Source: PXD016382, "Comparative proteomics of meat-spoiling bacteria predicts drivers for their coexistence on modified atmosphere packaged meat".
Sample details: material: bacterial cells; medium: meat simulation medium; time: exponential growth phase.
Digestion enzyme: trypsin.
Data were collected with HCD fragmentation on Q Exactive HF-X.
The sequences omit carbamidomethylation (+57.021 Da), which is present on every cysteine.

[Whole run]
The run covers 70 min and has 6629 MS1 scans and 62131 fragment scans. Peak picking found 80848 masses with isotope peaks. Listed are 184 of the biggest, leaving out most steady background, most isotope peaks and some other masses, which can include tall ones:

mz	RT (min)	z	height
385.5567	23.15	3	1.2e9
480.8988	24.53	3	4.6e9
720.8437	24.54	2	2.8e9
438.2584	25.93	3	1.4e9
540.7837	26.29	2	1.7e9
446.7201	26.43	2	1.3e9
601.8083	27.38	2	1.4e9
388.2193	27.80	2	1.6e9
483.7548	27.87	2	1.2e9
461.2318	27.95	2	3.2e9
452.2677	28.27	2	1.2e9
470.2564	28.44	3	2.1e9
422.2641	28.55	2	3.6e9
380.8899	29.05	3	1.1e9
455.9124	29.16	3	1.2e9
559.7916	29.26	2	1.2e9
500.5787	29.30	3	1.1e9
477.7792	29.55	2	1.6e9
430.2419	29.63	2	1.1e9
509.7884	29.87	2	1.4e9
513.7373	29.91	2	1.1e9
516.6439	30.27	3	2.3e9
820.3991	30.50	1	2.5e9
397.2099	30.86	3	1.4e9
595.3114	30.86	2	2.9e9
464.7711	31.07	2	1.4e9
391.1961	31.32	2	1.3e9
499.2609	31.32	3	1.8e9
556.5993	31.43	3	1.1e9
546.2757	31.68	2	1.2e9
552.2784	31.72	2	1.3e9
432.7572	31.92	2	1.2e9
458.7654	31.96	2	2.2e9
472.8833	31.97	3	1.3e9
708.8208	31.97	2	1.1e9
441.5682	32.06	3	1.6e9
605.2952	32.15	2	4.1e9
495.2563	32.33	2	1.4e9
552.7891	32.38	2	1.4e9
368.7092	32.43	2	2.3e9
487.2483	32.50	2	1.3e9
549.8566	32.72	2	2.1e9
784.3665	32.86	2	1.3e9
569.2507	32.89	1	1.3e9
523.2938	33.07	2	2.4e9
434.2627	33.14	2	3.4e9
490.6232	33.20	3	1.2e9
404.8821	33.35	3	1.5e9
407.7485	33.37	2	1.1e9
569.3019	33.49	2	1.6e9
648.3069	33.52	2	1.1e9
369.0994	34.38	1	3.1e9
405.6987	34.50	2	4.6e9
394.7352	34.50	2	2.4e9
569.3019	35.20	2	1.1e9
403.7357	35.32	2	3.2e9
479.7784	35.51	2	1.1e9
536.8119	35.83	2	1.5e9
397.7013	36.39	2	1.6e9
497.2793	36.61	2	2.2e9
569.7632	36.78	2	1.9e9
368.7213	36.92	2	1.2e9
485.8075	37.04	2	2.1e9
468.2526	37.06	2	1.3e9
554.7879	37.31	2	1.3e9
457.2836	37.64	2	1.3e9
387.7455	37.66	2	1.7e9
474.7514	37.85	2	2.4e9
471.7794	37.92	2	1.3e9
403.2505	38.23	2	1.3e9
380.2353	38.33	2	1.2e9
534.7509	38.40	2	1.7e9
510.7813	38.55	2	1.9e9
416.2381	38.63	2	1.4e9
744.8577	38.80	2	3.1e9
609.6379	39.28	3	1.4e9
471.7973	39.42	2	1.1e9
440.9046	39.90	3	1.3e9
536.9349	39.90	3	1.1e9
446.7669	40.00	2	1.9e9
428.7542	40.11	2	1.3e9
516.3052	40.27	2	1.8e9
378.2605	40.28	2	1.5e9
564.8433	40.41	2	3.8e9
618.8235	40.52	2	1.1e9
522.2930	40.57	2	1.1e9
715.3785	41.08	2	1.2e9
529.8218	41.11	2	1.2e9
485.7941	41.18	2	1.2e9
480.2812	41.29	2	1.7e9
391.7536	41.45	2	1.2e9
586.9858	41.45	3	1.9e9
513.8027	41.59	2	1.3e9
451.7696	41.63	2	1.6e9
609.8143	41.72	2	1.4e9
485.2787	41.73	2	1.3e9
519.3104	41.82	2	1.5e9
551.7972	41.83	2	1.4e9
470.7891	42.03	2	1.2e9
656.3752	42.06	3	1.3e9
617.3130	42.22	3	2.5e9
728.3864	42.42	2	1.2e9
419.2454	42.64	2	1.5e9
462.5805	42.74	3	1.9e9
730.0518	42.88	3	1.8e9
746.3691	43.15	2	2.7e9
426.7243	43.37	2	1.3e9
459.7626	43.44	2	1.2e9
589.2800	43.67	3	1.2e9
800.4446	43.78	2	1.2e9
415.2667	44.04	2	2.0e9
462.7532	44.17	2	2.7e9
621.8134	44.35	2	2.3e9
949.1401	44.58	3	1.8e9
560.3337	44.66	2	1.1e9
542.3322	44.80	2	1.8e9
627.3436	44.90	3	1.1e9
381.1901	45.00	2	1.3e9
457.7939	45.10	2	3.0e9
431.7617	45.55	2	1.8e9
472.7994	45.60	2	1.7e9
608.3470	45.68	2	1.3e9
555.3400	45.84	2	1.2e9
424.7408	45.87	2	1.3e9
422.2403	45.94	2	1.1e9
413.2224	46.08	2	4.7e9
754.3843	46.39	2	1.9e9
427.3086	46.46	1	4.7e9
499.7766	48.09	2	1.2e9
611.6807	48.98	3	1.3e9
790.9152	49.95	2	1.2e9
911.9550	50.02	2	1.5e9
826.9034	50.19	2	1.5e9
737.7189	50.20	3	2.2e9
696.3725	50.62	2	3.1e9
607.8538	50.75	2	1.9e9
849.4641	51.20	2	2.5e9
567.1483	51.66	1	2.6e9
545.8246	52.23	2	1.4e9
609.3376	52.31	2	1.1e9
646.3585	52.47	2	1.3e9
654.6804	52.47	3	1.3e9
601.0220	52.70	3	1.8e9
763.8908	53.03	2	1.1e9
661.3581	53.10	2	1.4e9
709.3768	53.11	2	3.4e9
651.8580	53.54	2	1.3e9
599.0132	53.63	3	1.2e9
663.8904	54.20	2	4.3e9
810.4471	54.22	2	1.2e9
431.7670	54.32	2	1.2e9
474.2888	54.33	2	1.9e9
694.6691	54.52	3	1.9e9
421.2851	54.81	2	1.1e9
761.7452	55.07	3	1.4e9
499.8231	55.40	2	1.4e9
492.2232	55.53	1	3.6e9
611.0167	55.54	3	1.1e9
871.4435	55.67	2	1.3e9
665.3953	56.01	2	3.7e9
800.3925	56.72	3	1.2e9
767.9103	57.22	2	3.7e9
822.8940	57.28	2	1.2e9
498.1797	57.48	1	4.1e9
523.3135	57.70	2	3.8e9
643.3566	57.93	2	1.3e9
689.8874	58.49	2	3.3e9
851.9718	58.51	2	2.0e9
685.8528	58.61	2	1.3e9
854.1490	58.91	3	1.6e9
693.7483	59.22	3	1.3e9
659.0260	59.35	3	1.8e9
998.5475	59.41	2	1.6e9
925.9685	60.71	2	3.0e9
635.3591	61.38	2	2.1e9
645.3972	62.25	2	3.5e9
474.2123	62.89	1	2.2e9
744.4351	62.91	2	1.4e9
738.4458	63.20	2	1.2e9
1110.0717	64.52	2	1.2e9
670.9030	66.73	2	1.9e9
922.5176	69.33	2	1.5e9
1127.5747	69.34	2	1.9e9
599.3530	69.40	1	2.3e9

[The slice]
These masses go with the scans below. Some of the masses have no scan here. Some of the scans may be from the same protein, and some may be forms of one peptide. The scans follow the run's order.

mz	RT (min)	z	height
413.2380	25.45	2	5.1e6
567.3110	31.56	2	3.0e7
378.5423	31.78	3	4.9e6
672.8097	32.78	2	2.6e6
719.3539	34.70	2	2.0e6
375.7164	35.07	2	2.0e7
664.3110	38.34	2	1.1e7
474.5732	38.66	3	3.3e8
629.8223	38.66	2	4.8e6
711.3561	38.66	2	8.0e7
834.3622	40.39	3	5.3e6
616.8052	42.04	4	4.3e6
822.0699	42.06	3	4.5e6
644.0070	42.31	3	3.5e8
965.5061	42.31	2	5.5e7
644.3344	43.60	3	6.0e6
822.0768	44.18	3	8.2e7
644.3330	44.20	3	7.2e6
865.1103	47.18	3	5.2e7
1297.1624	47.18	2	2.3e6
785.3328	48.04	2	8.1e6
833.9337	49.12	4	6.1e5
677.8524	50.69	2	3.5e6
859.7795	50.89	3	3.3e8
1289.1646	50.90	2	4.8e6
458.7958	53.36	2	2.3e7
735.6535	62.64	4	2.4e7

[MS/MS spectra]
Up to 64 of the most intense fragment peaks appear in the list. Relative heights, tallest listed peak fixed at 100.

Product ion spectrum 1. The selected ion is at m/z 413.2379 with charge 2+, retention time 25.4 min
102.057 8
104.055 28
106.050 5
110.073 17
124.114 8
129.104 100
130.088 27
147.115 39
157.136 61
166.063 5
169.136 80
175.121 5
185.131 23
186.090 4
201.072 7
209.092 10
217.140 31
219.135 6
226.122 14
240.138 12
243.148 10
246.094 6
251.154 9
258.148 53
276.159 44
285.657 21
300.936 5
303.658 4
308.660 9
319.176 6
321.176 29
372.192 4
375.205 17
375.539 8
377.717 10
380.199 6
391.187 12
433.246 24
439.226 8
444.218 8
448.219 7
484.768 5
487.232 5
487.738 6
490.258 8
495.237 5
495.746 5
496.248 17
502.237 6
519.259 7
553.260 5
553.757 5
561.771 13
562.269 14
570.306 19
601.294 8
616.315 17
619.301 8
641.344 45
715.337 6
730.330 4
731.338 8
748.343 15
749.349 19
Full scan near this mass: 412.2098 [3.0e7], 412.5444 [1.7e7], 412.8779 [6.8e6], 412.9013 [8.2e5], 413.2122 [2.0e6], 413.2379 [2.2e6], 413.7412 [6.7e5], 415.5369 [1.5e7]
Fragment assignments: -
Possible peptides: unassigned

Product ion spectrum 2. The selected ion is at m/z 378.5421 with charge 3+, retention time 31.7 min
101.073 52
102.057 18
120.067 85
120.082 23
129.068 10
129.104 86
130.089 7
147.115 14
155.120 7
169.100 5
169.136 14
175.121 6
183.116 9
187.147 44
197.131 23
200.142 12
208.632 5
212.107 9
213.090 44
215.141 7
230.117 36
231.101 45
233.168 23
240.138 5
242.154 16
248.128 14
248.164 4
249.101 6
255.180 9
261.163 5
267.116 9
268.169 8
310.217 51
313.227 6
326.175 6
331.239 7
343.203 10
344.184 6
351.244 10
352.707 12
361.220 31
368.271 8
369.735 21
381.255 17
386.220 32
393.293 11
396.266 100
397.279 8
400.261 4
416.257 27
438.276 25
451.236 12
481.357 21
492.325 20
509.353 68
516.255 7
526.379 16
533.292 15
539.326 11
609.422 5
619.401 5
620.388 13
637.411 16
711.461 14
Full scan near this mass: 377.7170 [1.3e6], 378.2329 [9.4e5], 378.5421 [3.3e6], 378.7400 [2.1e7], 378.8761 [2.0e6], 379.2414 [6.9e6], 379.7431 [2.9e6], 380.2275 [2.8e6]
Fragment assignments:
175.121 y1 +R
386.220 y3 +PN
533.292 y4 +F
215.141 b2 +TI
344.184 b3 +E
451.236 y7-H2O++
197.131 b2-H2O
326.175 b3-H2O
187.147 a2
102.057 imm E
120.082 imm F
Possible peptides:
  TIEEKFPNR, very likely, 90%

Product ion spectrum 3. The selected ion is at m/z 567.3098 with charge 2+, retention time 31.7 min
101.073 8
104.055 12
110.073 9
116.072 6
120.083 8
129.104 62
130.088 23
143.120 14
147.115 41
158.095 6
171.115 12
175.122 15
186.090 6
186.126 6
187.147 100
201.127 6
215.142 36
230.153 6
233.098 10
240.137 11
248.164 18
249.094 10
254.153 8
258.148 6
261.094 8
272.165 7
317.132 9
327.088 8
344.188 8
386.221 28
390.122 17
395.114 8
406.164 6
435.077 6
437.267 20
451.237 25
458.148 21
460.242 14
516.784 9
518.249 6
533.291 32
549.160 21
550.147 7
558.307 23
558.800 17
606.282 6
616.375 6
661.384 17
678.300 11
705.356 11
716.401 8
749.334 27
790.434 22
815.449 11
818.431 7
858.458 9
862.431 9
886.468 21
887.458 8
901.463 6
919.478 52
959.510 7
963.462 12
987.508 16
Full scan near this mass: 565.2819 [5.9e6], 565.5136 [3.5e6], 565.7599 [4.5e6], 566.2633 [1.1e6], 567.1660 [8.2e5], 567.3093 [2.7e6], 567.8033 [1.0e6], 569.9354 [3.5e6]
Same neutral mass as scan 2, at another charge and at about the same time. Recurring here: scan 2's b2, b3, y1, y3 and y4.
Fragment assignments:
175.122 y1 +R
386.221 y3 +PN
533.291 y4 +F
661.384 y5 +K
790.434 y6 +E
919.478 y7 +E
460.242 y7++
516.784 y8++ +I
215.142 b2 +TI
344.188 b3 +E
158.095 y1-NH3
901.463 y7-H2O
451.237 y7-H2O++
187.147 a2
558.307 prec-H2O++
558.800 prec-NH3++
230.153 int. EK-CO
240.137 int. EK-H2O
258.148 int. EK
120.083 imm F
Possible peptides:
  TIEEKFPNR, near certain, 99%

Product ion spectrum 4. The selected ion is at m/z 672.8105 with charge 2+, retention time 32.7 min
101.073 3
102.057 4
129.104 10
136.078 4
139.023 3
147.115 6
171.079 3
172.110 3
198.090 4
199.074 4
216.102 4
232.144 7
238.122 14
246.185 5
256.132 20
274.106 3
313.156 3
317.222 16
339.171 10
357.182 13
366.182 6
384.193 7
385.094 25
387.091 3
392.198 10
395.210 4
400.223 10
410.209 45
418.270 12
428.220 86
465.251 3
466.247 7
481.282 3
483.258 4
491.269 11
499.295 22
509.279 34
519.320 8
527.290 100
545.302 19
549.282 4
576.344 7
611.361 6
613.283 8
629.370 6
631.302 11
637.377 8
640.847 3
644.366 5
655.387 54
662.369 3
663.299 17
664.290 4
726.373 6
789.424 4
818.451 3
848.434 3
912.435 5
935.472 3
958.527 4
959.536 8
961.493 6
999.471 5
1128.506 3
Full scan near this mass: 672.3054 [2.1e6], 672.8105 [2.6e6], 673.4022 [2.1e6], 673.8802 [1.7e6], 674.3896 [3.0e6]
Fragment assignments:
232.144 y2 +GR
395.210 y3 +Y
466.247 y4 +A
613.283 y5 +M[+15.9949]
726.373 y6 +I
912.435 y8 +GE
999.471 y9 +S
1128.506 y10 +E
216.102 b2 +QS
549.282 y5-CH4SO
662.369 y6-CH4SO
848.434 y8-CH4SO
935.472 y9-CH4SO
198.090 b2-H2O
199.074 b2-NH3
101.073 a1
663.299 prec-H2O++
102.057 imm E
136.078 imm Y
Possible peptides:
  QSESGEIM[+15.9949]AYGR isolated at M+1, very likely, 90%

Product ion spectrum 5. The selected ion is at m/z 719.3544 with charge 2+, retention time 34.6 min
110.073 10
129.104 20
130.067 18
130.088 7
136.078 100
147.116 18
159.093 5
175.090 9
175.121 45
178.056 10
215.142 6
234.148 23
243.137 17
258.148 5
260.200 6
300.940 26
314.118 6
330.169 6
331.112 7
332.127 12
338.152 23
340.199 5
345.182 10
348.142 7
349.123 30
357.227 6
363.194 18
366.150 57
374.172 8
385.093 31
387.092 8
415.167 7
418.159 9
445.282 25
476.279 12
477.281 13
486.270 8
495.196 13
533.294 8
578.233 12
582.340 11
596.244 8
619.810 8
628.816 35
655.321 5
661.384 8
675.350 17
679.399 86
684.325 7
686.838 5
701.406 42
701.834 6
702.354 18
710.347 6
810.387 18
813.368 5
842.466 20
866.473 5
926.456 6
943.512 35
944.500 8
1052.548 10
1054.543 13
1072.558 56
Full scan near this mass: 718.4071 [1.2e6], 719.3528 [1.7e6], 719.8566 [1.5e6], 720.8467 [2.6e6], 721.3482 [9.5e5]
Fragment assignments:
147.116 y1 +K
260.200 y2 +L
445.282 y4 +GQ
582.340 y5 +H
679.399 y6 +P
340.199 y6++
842.466 y7 +Y
943.512 y8 +T
1072.558 y9 +E
366.150 b2 +YW[+15.9949]
495.196 b3 +E
596.244 b4 +T
129.104 y1-H2O
130.088 y1-NH3
1054.543 y9-H2O
628.816 y10-H2O++
348.142 b2-H2O
578.233 b4-H2O
338.152 a2
710.347 prec-H2O++
314.118 int. W[+15.9949]E-H2O
332.127 int. W[+15.9949]E
533.294 int. PHGQL
110.073 imm H
136.078 imm Y
159.093 imm W
Possible peptides:
  YW[+15.9949]ETYPHGQLK, likely, 75%

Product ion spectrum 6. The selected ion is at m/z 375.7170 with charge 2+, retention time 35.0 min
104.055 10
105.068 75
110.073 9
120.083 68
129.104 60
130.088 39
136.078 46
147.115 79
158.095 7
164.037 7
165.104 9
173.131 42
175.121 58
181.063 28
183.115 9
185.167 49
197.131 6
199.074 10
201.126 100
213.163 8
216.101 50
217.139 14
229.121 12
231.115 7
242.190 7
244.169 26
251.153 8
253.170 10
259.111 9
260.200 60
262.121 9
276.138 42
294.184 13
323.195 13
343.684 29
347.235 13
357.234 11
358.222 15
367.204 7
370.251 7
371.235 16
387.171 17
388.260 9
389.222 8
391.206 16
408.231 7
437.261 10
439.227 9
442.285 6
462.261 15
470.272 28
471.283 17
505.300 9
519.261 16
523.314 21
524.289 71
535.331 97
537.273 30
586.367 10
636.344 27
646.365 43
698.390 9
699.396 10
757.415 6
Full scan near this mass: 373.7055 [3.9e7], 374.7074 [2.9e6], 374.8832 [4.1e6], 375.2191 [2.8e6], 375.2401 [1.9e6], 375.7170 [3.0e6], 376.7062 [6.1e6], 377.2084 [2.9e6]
Fragment assignments:
147.115 y1 +K
260.200 y2 +L
388.260 y4 +GA
276.138 b2 +KM[+15.9949]
130.088 y1-NH3
371.235 y4-NH3
259.111 b2-NH3
367.204 prec-NH3++
104.055 imm M
Possible peptides:
  KM[+15.9949]SGALK, likely, 70%

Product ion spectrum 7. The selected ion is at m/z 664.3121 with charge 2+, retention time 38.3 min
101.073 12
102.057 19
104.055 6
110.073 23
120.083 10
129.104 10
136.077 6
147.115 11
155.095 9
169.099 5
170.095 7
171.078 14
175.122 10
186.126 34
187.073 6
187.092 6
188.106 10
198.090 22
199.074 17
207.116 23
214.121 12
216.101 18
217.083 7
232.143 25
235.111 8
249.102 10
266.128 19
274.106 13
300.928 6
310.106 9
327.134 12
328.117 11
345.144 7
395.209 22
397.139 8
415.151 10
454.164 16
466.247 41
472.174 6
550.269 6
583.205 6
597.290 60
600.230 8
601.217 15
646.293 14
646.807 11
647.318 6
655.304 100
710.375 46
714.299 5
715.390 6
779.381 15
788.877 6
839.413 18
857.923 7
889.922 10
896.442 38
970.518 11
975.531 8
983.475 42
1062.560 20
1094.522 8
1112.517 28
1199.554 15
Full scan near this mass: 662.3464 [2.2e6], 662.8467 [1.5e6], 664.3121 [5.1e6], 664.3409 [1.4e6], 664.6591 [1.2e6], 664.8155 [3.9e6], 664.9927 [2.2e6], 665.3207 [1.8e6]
Fragment assignments:
175.122 y1 +R
232.143 y2 +G
395.209 y3 +Y
466.247 y4 +A
597.290 y5 +M
710.375 y6 +I
839.413 y7 +E
896.442 y8 +G
983.475 y9 +S
1112.517 y10 +E
1199.554 y11 +S
216.101 b2 +QS
345.144 b3 +E
198.090 b2-H2O
199.074 b2-NH3
327.134 b3-H2O
328.117 b3-NH3
415.151 b4-NH3
472.174 b5-NH3
600.230 b6-H2O
601.217 b6-NH3
714.299 b7-NH3
101.073 a1
188.106 a2
655.304 prec-H2O++
187.073 int. GE
207.116 int. AY-CO
217.083 int. SE
235.111 int. AY
274.106 int. ESG
102.057 imm E
104.055 imm M
136.077 imm Y
Possible peptides:
  QSESGEIMAYGR, near certain, 99%

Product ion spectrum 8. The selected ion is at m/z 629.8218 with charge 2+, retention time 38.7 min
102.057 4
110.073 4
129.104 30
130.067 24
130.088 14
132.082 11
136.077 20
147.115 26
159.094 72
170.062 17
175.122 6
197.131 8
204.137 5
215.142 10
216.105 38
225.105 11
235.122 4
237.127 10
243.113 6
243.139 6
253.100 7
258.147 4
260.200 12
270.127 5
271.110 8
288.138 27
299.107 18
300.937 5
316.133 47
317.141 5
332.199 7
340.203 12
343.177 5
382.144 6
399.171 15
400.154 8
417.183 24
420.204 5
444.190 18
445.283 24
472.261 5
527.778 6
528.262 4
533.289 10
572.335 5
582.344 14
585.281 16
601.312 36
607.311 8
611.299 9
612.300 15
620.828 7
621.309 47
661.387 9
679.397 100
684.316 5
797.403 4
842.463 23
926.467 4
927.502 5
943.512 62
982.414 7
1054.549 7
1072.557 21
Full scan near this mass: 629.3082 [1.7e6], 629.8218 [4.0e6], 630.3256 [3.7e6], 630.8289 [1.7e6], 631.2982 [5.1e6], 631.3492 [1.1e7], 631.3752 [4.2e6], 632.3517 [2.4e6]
Fragment assignments:
147.115 y1 +K
260.200 y2 +L
445.283 y4 +GQ
582.344 y5 +H
679.397 y6 +P
340.203 y6++
842.463 y7 +Y
943.512 y8 +T
472.261 y8++
1072.557 y9 +E
316.133 b2 +WE
417.183 b3 +T
129.104 y1-H2O
130.088 y1-NH3
1054.549 y9-H2O
527.778 y9-H2O++
399.171 b3-H2O
982.414 b8-NH3
288.138 a2
621.309 prec-NH3++
235.122 int. PH
420.204 int. PHGQ
533.289 int. PHGQL
102.057 imm E
110.073 imm H
136.077 imm Y
159.094 imm W
Possible peptides:
  WETYPHGQLK, near certain, 99%

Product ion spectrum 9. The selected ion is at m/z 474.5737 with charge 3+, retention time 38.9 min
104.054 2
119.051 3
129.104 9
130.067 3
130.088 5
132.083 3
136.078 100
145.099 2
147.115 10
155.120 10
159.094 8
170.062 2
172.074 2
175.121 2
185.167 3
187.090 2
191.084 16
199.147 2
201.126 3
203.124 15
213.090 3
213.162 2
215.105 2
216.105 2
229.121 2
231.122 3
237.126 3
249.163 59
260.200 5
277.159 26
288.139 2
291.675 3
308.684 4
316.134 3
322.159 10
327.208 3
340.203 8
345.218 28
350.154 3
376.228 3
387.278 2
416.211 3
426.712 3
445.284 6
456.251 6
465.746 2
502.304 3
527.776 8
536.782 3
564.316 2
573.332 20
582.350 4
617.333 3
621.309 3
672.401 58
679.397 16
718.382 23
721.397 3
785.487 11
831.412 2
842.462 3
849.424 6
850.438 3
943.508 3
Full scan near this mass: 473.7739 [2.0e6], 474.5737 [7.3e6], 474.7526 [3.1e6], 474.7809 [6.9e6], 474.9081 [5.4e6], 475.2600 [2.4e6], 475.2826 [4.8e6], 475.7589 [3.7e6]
Compared with scan 8, this peptide measures about 163.07 Da heavier. The two peak together, so the shorter may have broken off the longer in the ion source. The peaks in common include that scan's y1, y2, y4, y6, y6++, y7 and y8.
Fragment assignments:
147.115 y1 +K
260.200 y2 +L
445.284 y4 +GQ
291.675 y5++ +H
679.397 y6 +P
340.203 y6++
842.462 y7 +Y
943.508 y8 +T
536.782 y9++ +E
350.154 b2 +YW
129.104 y1-H2O
130.088 y1-NH3
527.776 y9-H2O++
621.309 y10-NH3++
322.159 a2
136.078 imm Y
159.094 imm W
Possible peptides:
  YWETYPHGQLK, near certain, 99%
Likely interfering peptide: YLVVEPTK (2+), giving b2 277.159, y3 345.218, b3 376.228, y5 573.332, y6 672.401, y7 785.487

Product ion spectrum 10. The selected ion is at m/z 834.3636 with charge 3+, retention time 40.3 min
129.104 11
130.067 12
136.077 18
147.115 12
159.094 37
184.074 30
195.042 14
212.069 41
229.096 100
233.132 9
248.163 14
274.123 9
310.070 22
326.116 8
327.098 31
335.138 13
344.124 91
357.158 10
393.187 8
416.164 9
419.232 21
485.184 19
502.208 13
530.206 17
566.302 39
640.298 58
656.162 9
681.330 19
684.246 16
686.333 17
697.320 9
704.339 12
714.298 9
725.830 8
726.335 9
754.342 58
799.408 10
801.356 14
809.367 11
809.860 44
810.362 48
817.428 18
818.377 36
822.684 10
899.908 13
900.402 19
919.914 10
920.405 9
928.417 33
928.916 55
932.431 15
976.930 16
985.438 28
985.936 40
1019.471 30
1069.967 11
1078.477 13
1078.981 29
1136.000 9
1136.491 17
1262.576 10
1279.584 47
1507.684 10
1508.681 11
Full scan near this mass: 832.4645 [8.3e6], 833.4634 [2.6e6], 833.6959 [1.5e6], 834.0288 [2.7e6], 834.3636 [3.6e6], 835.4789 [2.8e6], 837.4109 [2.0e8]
Fragment assignments:
147.115 y1 +K
248.163 y2 +T
419.232 y4 +GN
566.302 y5 +F
681.330 y6 +D
932.431 y8 +NH
1019.471 y9 +S
1279.584 y11 +PY
640.298 y11++
697.320 y12++ +N
725.830 y13++ +G
1507.684 y14 +G
754.342 y14++
899.908 y16++ +YQ
928.417 y17++ +G
985.438 y18++ +N
1078.477 y19++ +W
1136.000 y20++ +D
229.096 b2 +NN
344.124 b3 +D
530.206 b4 +W
129.104 y1-H2O
801.356 y7-NH3
809.367 y15-H2O++
809.860 y15-NH3++
976.930 y18-NH3++
1069.967 y19-NH3++
212.069 b2-NH3
326.116 b3-H2O
327.098 b3-NH3
684.246 b6-NH3
502.208 a4
335.138 int. NGY
357.158 int. QGGN
416.164 int. NDW
714.298 int. PYSNHD
136.077 imm Y
159.094 imm W
726.335 y13++ M+1
810.362 y15-NH3++ M+1
900.402 y16++ M+1
928.916 y17++ M+1
985.936 y18++ M+1
1078.981 y19++ M+1
1508.681 y14 M+1
Possible peptides:
  NNDWNGYQGGNPYSNHDFGNTK isolated at M+2, very likely, 95%

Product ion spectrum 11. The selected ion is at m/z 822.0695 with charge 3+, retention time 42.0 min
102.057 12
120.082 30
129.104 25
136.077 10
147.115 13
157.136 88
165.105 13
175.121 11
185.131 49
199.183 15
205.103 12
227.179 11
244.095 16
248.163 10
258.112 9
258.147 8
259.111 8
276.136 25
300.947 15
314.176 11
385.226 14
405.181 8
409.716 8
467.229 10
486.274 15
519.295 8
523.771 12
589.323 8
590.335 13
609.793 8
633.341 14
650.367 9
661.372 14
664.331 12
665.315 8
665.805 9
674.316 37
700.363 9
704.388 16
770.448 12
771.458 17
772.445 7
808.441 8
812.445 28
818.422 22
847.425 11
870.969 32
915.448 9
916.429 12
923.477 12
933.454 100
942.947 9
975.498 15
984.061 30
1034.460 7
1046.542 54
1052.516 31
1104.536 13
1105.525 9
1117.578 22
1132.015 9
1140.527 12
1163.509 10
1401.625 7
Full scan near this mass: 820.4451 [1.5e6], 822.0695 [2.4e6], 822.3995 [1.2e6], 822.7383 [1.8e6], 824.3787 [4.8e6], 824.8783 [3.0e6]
Fragment assignments:
147.115 y1 +K
248.163 y2 +T
385.226 y3 +H
486.274 y4 +T
633.341 y5 +F
704.388 y6 +A
818.422 y7 +N
409.716 y7++
933.454 y8 +N[+0.9840]
467.229 y8++
1046.542 y9 +L
523.771 y9++
1117.578 y10 +A
1140.527 y19++
185.131 b2 +AI
314.176 b3 +E
700.363 b6 +EKE
847.425 b7 +F
975.498 b8 +Q
1104.536 b9 +E
609.793 b10++ +N
674.316 b11++ +E
916.429 b16++
129.104 y1-H2O
915.448 y8-H2O
1132.015 y19-NH3++
665.315 b11-H2O++
665.805 b11-NH3++
1401.625 b12-NH3
157.136 a2
244.095 int. EN
258.112 int. QE
258.147 int. EK
276.136 int. FQ
405.181 int. EFQ
102.057 imm E
120.082 imm F
Possible peptides:
  AIEEKEFQENEALN[+0.9840]NAFTHTK, near certain, 98%

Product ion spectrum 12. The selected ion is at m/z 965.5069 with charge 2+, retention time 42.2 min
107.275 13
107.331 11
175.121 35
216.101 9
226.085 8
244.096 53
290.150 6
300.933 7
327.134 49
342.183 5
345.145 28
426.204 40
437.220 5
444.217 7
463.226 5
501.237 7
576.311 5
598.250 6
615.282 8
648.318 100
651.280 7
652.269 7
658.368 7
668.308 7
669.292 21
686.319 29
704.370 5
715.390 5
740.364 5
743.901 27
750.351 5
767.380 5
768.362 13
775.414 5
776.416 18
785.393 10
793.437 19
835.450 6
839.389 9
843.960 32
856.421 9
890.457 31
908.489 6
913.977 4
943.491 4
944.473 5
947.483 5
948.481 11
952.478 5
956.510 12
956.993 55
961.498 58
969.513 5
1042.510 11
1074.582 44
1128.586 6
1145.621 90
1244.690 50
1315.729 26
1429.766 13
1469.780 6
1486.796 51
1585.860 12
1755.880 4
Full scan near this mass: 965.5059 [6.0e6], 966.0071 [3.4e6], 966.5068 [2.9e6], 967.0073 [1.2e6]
Fragment assignments:
175.121 y1 +R
290.150 y2 +D
437.220 y3 +F
648.318 y5 +PN
776.416 y6 +K
890.457 y7 +N
961.498 y8 +A
1074.582 y9 +L
1145.621 y10 +A
1244.690 y11 +V
1315.729 y12 +A
658.368 y12++
1429.766 y13 +N
715.390 y13++
1486.796 y14 +G
743.901 y14++
1585.860 y15 +V
793.437 y15++
843.960 y16++ +T
908.489 y17++ +E
244.096 b2 +NE
345.145 b3 +T
444.217 b4 +V
501.237 b5 +G
615.282 b6 +N
686.319 b7 +A
785.393 b8 +V
856.421 b9 +A
969.513 b10 +L
1755.880 b17
943.491 y8-H2O
944.473 y8-NH3
1128.586 y10-NH3
1469.780 y14-NH3
835.450 y16-NH3++
226.085 b2-H2O
327.134 b3-H2O
426.204 b4-H2O
598.250 b6-NH3
668.308 b7-H2O
669.292 b7-NH3
767.380 b8-H2O
768.362 b8-NH3
952.478 b10-NH3
216.101 a2
956.993 prec-NH3++
342.183 int. VGNA
Possible peptides:
  NETVGNAVALANKPNFDR, near certain, 99%

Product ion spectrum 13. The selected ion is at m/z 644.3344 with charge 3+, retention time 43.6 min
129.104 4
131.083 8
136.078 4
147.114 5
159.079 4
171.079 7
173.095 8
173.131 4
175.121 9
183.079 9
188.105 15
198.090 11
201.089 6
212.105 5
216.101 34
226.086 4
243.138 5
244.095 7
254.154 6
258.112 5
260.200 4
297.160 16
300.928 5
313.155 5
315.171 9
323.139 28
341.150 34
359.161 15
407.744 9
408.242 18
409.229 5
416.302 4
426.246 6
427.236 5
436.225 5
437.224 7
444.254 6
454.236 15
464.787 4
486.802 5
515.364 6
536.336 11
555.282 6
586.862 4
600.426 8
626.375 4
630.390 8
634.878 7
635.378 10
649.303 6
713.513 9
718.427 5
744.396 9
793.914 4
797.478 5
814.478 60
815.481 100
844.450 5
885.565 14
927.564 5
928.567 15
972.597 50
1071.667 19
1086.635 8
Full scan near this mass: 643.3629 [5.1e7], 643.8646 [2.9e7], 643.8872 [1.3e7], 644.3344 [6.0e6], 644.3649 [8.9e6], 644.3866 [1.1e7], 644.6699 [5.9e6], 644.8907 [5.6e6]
Relative to scan 12, this peptide measures about 0.98 Da heavier. Recurring here: that scan's b2, y1 and y3. Moved by the same mass, divided by the ion's charge: scan 12's y5 to 649.303, y14++ to 744.396, y16++ to 844.450.
Fragment assignments:
175.121 y1 +R
437.224 y3 +FD
649.303 y5 +PN[+0.9840]
744.396 y14++
844.450 y16++ +TV
244.095 b2 +NE
226.086 b2-H2O
216.101 a2
Possible peptides:
  NETVGNAVALANKPN[+0.9840]FDR, toss-up, 55%

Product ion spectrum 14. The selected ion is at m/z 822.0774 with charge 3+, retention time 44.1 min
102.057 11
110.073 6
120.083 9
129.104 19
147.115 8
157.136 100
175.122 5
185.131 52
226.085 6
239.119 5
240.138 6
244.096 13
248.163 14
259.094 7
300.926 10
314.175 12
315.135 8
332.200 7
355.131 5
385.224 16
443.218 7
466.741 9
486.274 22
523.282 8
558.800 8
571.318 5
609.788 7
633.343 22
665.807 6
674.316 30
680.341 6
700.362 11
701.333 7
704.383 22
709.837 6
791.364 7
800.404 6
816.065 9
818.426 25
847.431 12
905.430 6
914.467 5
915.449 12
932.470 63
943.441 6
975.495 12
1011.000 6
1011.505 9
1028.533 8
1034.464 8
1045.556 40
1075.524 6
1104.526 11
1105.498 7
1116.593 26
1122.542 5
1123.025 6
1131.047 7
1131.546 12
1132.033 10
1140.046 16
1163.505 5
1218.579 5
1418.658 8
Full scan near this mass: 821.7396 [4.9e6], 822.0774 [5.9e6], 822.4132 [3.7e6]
Fragment assignments:
147.115 y1 +K
248.163 y2 +T
385.224 y3 +H
486.274 y4 +T
633.343 y5 +F
704.383 y6 +A
818.426 y7 +N
932.470 y8 +N
466.741 y8++
1045.556 y9 +L
523.282 y9++
1116.593 y10 +A
558.800 y10++
680.341 y12++ +NE
1011.000 y17++
1075.524 y18++ +E
1140.046 y19++ +E
185.131 b2 +AI
314.175 b3 +E
443.218 b4 +E
571.318 b5 +K
700.362 b6 +E
847.431 b7 +F
975.495 b8 +Q
1104.526 b9 +E
1218.579 b10 +N
609.788 b10++
674.316 b11++ +E
1418.658 b12 +A
709.837 b12++
129.104 y1-H2O
914.467 y8-H2O
915.449 y8-NH3
1028.533 y9-NH3
1131.047 y19-H2O++
665.807 b11-NH3++
157.136 a2
816.065 prec-NH3+++
226.085 int. EN-H2O
239.119 int. TH
244.096 int. EN
259.094 int. EE
315.135 int. NEA
102.057 imm E
110.073 imm H
120.083 imm F
1011.505 y17++ M+1
1131.546 y19-H2O++ M+1
Possible peptides:
  AIEEKEFQENEALNNAFTHTK isolated at M+1, near certain, 99%

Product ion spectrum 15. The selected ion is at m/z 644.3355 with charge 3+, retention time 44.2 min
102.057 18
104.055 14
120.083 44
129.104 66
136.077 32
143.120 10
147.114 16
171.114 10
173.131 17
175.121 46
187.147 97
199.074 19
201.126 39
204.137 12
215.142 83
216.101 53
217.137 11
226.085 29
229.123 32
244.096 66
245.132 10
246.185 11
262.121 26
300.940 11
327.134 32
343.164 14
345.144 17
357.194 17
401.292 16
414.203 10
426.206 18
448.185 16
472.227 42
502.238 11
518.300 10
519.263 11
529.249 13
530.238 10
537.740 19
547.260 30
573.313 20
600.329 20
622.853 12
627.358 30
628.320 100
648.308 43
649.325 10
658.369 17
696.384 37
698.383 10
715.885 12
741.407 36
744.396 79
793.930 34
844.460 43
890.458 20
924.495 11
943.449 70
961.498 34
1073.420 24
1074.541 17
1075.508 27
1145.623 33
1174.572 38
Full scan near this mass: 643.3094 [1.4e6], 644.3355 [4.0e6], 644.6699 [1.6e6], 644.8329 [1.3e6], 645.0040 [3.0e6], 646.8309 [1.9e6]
Against scan 12, this peptide measures about 0.99 Da heavier. Recurring here: that scan's b2, b3, y1, y5, y7, y8, y10 and y12++. Shifted by that mass, divided by the ion's charge: scan 12's y13++ to 715.885, y14++ to 744.396, y15++ to 793.930, y16++ to 844.460.
Fragment assignments:
175.121 y1 +R
648.308 y5
890.458 y7 +NK
961.498 y8 +A
1145.623 y10 +AL
573.313 y10++
622.853 y11++ +V
658.369 y12++ +A
715.885 y13++ +N[+0.9840]
744.396 y14++ +G
793.930 y15++ +V
844.460 y16++ +T
244.096 b2 +NE
345.144 b3 +T
226.085 b2-H2O
327.134 b3-H2O
426.206 b4-H2O
216.101 a2
343.164 int. VGN[+0.9840]A
102.057 imm E
120.083 imm F
Possible peptides:
  NETVGN[+0.9840]AVALANKPNFDR, near certain, 99%

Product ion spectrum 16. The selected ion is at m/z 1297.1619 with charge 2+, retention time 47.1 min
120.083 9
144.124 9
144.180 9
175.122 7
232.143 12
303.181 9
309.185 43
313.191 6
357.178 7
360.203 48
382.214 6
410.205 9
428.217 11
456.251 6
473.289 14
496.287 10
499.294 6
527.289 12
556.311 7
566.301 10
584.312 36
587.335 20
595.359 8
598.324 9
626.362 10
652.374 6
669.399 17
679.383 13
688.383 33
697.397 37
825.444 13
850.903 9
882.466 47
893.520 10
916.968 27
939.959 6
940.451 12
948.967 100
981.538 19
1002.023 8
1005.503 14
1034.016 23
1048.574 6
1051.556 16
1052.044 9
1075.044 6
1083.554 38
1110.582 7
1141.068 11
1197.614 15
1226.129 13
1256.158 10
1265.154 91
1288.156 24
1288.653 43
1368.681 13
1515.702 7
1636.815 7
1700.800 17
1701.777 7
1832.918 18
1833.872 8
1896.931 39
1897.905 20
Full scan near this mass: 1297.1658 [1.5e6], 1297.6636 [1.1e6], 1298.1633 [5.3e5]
Fragment assignments:
175.122 y1 +R
232.143 y2 +G
303.181 y3 +A
360.203 y4 +G
473.289 y5 +I
587.335 y6 +N
688.383 y7 +T
825.444 y8 +H
882.466 y9 +G
981.538 y10 +V
1110.582 y11 +E
1197.614 y12 +S
1368.681 y14 +GN
1700.800 y17 +GQM[+15.9949]
850.903 y17++
1896.931 y19 +PV
948.967 y19++
1005.503 y20++ +L
1034.016 y21++ +G
1083.554 y22++ +V
1141.068 y23++ +D
1226.129 y25++ +GL
313.191 b4
428.217 b5 +D
527.289 b6 +V
584.312 b7 +G
697.397 b8 +L
893.520 b10 +PV
1832.918 y19-CH4SO
916.968 y19-CH4SO++
939.959 y19-H2O++
940.451 y19-NH3++
1002.023 y21-CH4SO++
1051.556 y22-CH4SO++
1075.044 y22-NH3++
410.205 b5-H2O
566.301 b7-H2O
679.383 b8-H2O
499.294 a6
669.399 a8
1265.154 prec-CH4SO++
1288.156 prec-H2O++
1288.653 prec-NH3++
382.214 int. PVGQ
Possible peptides:
  AAGLDVGLPVGQM[+15.9949]GNSEVGHTNIGAGR, near certain, 99%

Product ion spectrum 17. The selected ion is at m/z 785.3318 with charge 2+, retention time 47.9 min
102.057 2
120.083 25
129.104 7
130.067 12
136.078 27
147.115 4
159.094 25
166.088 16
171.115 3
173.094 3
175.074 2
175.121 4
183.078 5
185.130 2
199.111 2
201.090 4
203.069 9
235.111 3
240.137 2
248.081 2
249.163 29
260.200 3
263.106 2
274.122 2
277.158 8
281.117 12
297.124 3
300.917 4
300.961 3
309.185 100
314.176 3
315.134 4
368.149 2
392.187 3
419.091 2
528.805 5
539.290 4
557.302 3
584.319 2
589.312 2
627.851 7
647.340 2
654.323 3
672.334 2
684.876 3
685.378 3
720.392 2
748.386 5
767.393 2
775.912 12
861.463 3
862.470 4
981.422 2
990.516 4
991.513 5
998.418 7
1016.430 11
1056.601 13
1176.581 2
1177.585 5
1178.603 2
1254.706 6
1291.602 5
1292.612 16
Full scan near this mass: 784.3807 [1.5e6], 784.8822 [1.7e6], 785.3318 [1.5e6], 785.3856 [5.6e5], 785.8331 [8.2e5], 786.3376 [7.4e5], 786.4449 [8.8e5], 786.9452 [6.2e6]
Fragment assignments:
166.088 y1 +F
281.117 y2 +D
368.149 y3 +S
201.090 b2 +EA
557.302 b5 +EKV
672.334 b6 +D
1016.430 b9 +DND
263.106 y2-H2O
183.078 b2-H2O
539.290 b5-H2O
654.323 b6-H2O
998.418 b9-H2O
102.057 a1
173.094 a2
120.083 imm F
159.094 imm W
Possible peptides:
  EAEKVDDNDWSDF, near certain, 99%
Likely interfering peptide: YLDGEEITEEELK (2+), giving y1 147.115, y2 260.200, b2 277.158, b3 392.187, y6 748.386, y7 861.463, y8 990.516, y10 1176.581, y11 1291.602

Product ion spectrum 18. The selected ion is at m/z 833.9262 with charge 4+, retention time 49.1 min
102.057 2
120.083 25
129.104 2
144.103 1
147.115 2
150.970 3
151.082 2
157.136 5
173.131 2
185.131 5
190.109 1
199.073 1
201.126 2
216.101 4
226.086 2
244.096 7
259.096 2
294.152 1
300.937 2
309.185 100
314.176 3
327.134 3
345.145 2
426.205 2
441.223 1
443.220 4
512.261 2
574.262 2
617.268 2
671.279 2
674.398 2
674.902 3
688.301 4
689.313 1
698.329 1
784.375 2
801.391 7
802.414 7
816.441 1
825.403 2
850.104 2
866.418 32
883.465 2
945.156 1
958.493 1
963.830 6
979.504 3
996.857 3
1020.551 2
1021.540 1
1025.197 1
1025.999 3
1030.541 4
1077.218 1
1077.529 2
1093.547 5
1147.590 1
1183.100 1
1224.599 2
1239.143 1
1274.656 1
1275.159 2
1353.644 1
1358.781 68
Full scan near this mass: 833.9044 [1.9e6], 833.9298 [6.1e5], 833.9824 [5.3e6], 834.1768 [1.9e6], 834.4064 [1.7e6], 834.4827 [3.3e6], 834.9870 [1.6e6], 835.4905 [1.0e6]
Fragment assignments:
147.115 y1 +K
1025.999 y16++
1239.143 y20++
1274.656 y21++ +A
850.104 y21+++
963.830 y25+++
996.857 y26+++ +V
1030.541 y27+++ +T
244.096 b2 +NE
345.145 b3 +T
129.104 y1-H2O
226.086 b2-H2O
327.134 b3-H2O
426.205 b4-H2O
216.101 a2
102.057 imm E
120.083 imm F
1275.159 y21++ M+1
Possible peptides:
  NETVGNAVALANKPNFDRYWETYPHGQLK, very likely, 90%
Likely interfering peptide: AIEEMNIPAGEAFM[+15.9949]K (2+), giving b2 185.131, y2 294.152, b3 314.176, y3 441.223, b4 443.220, y4 512.261, b5 574.262, b6 688.301, y6 698.329, b7 801.391, y8 866.418, y9 979.504, y10 1093.547, y11 1224.599, y12 1353.644

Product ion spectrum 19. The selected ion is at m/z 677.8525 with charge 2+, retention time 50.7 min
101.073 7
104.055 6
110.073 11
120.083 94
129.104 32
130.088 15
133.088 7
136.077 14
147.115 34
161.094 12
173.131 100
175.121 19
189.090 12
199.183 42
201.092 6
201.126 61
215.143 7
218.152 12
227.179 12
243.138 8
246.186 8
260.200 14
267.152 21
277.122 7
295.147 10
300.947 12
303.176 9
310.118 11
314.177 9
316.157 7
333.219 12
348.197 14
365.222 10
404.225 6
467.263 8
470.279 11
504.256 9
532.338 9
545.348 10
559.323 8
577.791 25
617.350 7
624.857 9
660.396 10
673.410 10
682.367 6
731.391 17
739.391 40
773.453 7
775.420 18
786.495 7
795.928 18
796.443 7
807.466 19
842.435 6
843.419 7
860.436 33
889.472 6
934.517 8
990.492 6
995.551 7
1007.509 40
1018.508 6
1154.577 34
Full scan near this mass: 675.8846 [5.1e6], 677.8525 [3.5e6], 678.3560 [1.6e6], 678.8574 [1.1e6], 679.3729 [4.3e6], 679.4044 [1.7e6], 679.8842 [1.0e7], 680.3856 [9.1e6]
Fragment assignments:
147.115 y1 +K
246.186 y2 +V
333.219 y3 +S
470.279 y4 +H
617.350 y5 +F
731.391 y6 +N
860.436 y7 +E
1007.509 y8 +F
504.256 y8++
1154.577 y9 +F
577.791 y9++
201.126 b2 +SL
348.197 b3 +F
129.104 y1-H2O
130.088 y1-NH3
842.435 y7-H2O
843.419 y7-NH3
990.492 y8-NH3
173.131 a2
267.152 int. FF-CO
277.122 int. FE
295.147 int. FF
110.073 imm H
120.083 imm F
Possible peptides:
  SLFFENFHSVK, near certain, 99%

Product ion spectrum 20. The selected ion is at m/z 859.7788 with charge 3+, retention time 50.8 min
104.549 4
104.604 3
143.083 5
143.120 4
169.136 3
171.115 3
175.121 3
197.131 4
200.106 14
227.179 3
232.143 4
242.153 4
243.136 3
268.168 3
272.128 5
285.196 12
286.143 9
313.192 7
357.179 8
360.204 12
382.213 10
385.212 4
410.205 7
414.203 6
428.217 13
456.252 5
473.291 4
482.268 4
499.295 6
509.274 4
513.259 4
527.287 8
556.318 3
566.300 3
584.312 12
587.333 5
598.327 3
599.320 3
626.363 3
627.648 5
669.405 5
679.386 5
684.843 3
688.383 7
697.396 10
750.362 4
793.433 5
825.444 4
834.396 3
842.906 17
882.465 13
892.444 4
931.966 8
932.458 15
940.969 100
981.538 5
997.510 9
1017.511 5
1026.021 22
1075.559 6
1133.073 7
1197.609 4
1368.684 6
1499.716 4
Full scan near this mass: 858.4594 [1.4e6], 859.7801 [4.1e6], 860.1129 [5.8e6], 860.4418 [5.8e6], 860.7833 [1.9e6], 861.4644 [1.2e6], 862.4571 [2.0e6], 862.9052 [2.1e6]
Relative to scan 16, this peptide measures about 15.99 Da lighter. Recurring here: that scan's y5, y6, y7, y8, y9, y10, y12 and y14. Shifted by that mass, divided by the ion's charge: that scan's y17++ to 842.906, y19++ to 940.969, y20++ to 997.510, y21++ to 1026.021, y22++ to 1075.559.
Fragment assignments:
175.121 y1 +R
232.143 y2 +G
360.204 y4 +GA
473.291 y5 +I
587.333 y6 +N
688.383 y7 +T
825.444 y8 +H
882.465 y9 +G
981.538 y10 +V
1197.609 y12 +SE
1368.684 y14 +GN
684.843 y14++
1499.716 y15 +M
750.362 y15++
842.906 y17++ +GQ
892.444 y18++ +V
940.969 y19++ +P
997.510 y20++ +L
1026.021 y21++ +G
1075.559 y22++ +V
1133.073 y23++ +D
143.083 b2 +AA
200.106 b3 +G
313.192 b4 +L
428.217 b5 +D
527.287 b6 +V
584.312 b7 +G
697.396 b8 +L
482.268 y10-H2O++
834.396 y17-NH3++
931.966 y19-H2O++
932.458 y19-NH3++
1017.511 y21-NH3++
410.205 b5-H2O
509.274 b6-H2O
566.300 b7-H2O
679.386 b8-H2O
285.196 a4
499.295 a6
556.318 a7
669.405 a8
143.120 int. GL-CO
169.136 int. PV-CO
171.115 int. GL
197.131 int. PV
242.153 int. AGL
268.168 int. GLP
272.128 int. DVG
286.143 int. GLD
357.179 int. AGLD
382.213 int. PVGQ
385.212 int. GLDV
513.259 int. PVGQM
Possible peptides:
  AAGLDVGLPVGQMGNSEVGHTNIGAGR, near certain, 99%

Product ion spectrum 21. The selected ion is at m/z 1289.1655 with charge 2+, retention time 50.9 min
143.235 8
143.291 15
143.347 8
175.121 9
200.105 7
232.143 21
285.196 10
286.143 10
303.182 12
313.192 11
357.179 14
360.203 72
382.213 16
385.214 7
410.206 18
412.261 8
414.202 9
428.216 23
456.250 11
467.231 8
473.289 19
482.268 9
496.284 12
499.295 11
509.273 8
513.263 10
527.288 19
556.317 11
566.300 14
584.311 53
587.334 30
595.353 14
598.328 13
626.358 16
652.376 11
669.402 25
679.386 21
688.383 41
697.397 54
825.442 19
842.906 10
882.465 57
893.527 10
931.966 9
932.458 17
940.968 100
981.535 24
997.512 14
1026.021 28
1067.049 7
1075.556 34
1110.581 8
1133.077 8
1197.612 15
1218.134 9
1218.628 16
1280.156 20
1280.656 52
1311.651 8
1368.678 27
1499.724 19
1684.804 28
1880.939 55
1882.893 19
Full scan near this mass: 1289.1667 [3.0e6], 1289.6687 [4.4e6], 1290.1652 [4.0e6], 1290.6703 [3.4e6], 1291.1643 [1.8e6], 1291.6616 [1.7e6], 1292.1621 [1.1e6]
Same neutral mass as scan 20, in a different charge state and at about the same time. The peaks in common include that scan's y14, y15, y17++, y19++, y20++, y21++, y22++ and y23++.
Fragment assignments:
175.121 y1 +R
232.143 y2 +G
303.182 y3 +A
360.203 y4 +G
473.289 y5 +I
587.334 y6 +N
688.383 y7 +T
825.442 y8 +H
882.465 y9 +G
981.535 y10 +V
1110.581 y11 +E
1197.612 y12 +S
1311.651 y13 +N
1368.678 y14 +G
1499.724 y15 +M
1684.804 y17 +GQ
842.906 y17++
1880.939 y19 +PV
940.968 y19++
997.512 y20++ +L
1026.021 y21++ +G
1075.556 y22++ +V
1133.077 y23++ +D
1218.134 y25++ +GL
200.105 b3 +AAG
313.192 b4 +L
428.216 b5 +D
527.288 b6 +V
584.311 b7 +G
697.397 b8 +L
893.527 b10 +PV
931.966 y19-H2O++
932.458 y19-NH3++
1067.049 y22-NH3++
410.206 b5-H2O
509.273 b6-H2O
566.300 b7-H2O
679.386 b8-H2O
285.196 a4
499.295 a6
556.317 a7
669.402 a8
1280.156 prec-H2O++
1280.656 prec-NH3++
286.143 int. GLD
357.179 int. AGLD
382.213 int. PVGQ
385.214 int. GLDV
1218.628 y25++ M+1
Possible peptides:
  AAGLDVGLPVGQMGNSEVGHTNIGAGR, near certain, 99%

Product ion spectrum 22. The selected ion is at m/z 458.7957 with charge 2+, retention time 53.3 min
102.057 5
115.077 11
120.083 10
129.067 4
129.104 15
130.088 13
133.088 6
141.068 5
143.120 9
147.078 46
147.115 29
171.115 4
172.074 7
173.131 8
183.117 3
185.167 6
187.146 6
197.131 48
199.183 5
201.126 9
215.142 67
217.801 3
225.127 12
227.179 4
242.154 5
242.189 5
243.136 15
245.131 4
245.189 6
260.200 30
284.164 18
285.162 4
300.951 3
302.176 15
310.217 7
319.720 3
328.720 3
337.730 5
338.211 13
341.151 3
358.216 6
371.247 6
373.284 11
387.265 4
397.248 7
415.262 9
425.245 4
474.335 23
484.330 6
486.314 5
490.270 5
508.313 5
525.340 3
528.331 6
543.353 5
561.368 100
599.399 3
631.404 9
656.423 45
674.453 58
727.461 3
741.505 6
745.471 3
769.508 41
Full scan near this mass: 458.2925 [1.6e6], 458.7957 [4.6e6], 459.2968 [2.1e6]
Fragment assignments:
147.115 y1 +K
260.200 y2 +L
373.284 y3 +I
474.335 y4 +T
561.368 y5 +S
674.453 y6 +L
337.730 y6++
243.136 b2 +EL
129.104 y1-H2O
130.088 y1-NH3
242.189 y2-H2O
543.353 y5-H2O
225.127 b2-H2O
338.211 b3-H2O
425.245 b4-H2O
102.057 a1
215.142 a2
173.131 int. LS-CO
183.117 int. LS-H2O
199.183 int. LL-CO
201.126 int. LS
227.179 int. LL
284.164 int. LST-H2O
302.176 int. LST
415.262 int. LLST
Possible peptides:
  ELLSTILK, near certain, 99%

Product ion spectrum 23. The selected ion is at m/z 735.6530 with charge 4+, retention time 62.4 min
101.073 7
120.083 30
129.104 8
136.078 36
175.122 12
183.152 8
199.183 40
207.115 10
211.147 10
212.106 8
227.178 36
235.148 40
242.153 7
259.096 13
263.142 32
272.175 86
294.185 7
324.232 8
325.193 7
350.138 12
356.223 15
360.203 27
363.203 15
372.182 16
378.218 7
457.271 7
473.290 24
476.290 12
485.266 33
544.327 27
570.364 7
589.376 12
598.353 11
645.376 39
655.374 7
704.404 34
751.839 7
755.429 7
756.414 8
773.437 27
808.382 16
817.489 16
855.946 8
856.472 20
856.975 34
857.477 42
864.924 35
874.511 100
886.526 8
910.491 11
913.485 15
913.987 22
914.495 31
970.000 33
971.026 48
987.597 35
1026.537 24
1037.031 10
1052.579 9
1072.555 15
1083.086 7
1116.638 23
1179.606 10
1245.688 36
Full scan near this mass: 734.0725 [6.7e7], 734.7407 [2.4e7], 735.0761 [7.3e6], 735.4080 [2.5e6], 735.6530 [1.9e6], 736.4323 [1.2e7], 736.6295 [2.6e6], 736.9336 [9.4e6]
Fragment assignments: -
Possible peptides: none found

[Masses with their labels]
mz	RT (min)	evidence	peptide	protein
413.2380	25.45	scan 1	not assigned	-
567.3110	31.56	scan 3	TIEEKFPNR	GNAT family N-acetyltransferase (A0AAW9JS96)
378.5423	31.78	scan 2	TIEEKFPNR	GNAT family N-acetyltransferase (A0AAW9JS96)
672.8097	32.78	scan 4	QSESGEIM[+15.9949]AYGR isolated at M+1	GNAT family N-acetyltransferase (A0AAW9JS96)
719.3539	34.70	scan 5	YW[+15.9949]ETYPHGQLK (uncertain)	gpmI, if the peptide is right
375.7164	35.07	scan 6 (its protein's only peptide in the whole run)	KM[+15.9949]SGALK (uncertain)	DegV family protein (A0AB35FX87), if the peptide is right (rests on one peptide)
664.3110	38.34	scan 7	QSESGEIMAYGR	GNAT family N-acetyltransferase (A0AAW9JS96)
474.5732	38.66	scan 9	YWETYPHGQLK	gpmI
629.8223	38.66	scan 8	WETYPHGQLK	gpmI
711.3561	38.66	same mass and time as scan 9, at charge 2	YWETYPHGQLK	gpmI
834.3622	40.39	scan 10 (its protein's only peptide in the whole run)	NNDWNGYQGGNPYSNHDFGNTK isolated at M+2	PspC domain-containing protein (A0AAW9K675) (rests on one peptide)
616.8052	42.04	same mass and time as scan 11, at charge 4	AIEEKEFQENEALN[+0.9840]NAFTHTK	gpmI
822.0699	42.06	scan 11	AIEEKEFQENEALN[+0.9840]NAFTHTK	gpmI
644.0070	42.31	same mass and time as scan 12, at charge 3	NETVGNAVALANKPNFDR	a variant or close relative of gpmI
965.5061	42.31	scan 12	NETVGNAVALANKPNFDR	a variant or close relative of gpmI
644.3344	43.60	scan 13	NETVGNAVALANKPN[+0.9840]FDR (uncertain)	a variant or close relative of gpmI, if the peptide is right
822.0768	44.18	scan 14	AIEEKEFQENEALNNAFTHTK isolated at M+1	gpmI
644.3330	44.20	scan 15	NETVGN[+0.9840]AVALANKPNFDR	a variant or close relative of gpmI
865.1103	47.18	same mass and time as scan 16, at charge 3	AAGLDVGLPVGQM[+15.9949]GNSEVGHTNIGAGR	gpmI
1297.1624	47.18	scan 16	AAGLDVGLPVGQM[+15.9949]GNSEVGHTNIGAGR	gpmI
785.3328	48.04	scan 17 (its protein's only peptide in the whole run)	EAEKVDDNDWSDF	PspC domain-containing protein (A0AAW9K675) (rests on one peptide)
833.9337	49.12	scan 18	NETVGNAVALANKPNFDRYWETYPHGQLK	a variant or close relative of gpmI
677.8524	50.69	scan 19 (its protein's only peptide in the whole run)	SLFFENFHSVK	Helix-turn-helix domain-containing protein (A0AAW9K1Y2) (rests on one peptide)
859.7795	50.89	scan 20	AAGLDVGLPVGQMGNSEVGHTNIGAGR	gpmI
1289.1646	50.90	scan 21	AAGLDVGLPVGQMGNSEVGHTNIGAGR	gpmI
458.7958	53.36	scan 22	ELLSTILK	GNAT family N-acetyltransferase (A0AAW9JS96)
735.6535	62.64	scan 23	not assigned	-

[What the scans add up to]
- Scans 2, 3, 4, 7 and 22: 3 peptides of GNAT family N-acetyltransferase (RAK27_05800, A0AAW9JS96). These scans cover residues 51-62 and 89-105 of its 145 residues.
- Scans 8, 9, 11, 12, 14, 15, 16, 18, 20 and 21: 6 peptides of 2,3-bisphosphoglycerate-independent phosphoglycerate mutase (gpmI, A0AAW9K1F3) or of its close relatives. Scans 5 and 13 may belong here too.
- Scans 10 and 17: 2 peptides of PspC domain-containing protein (RAK27_08815, A0AAW9K675). These scans cover residues 64-85 and 92-104 of its 104 residues.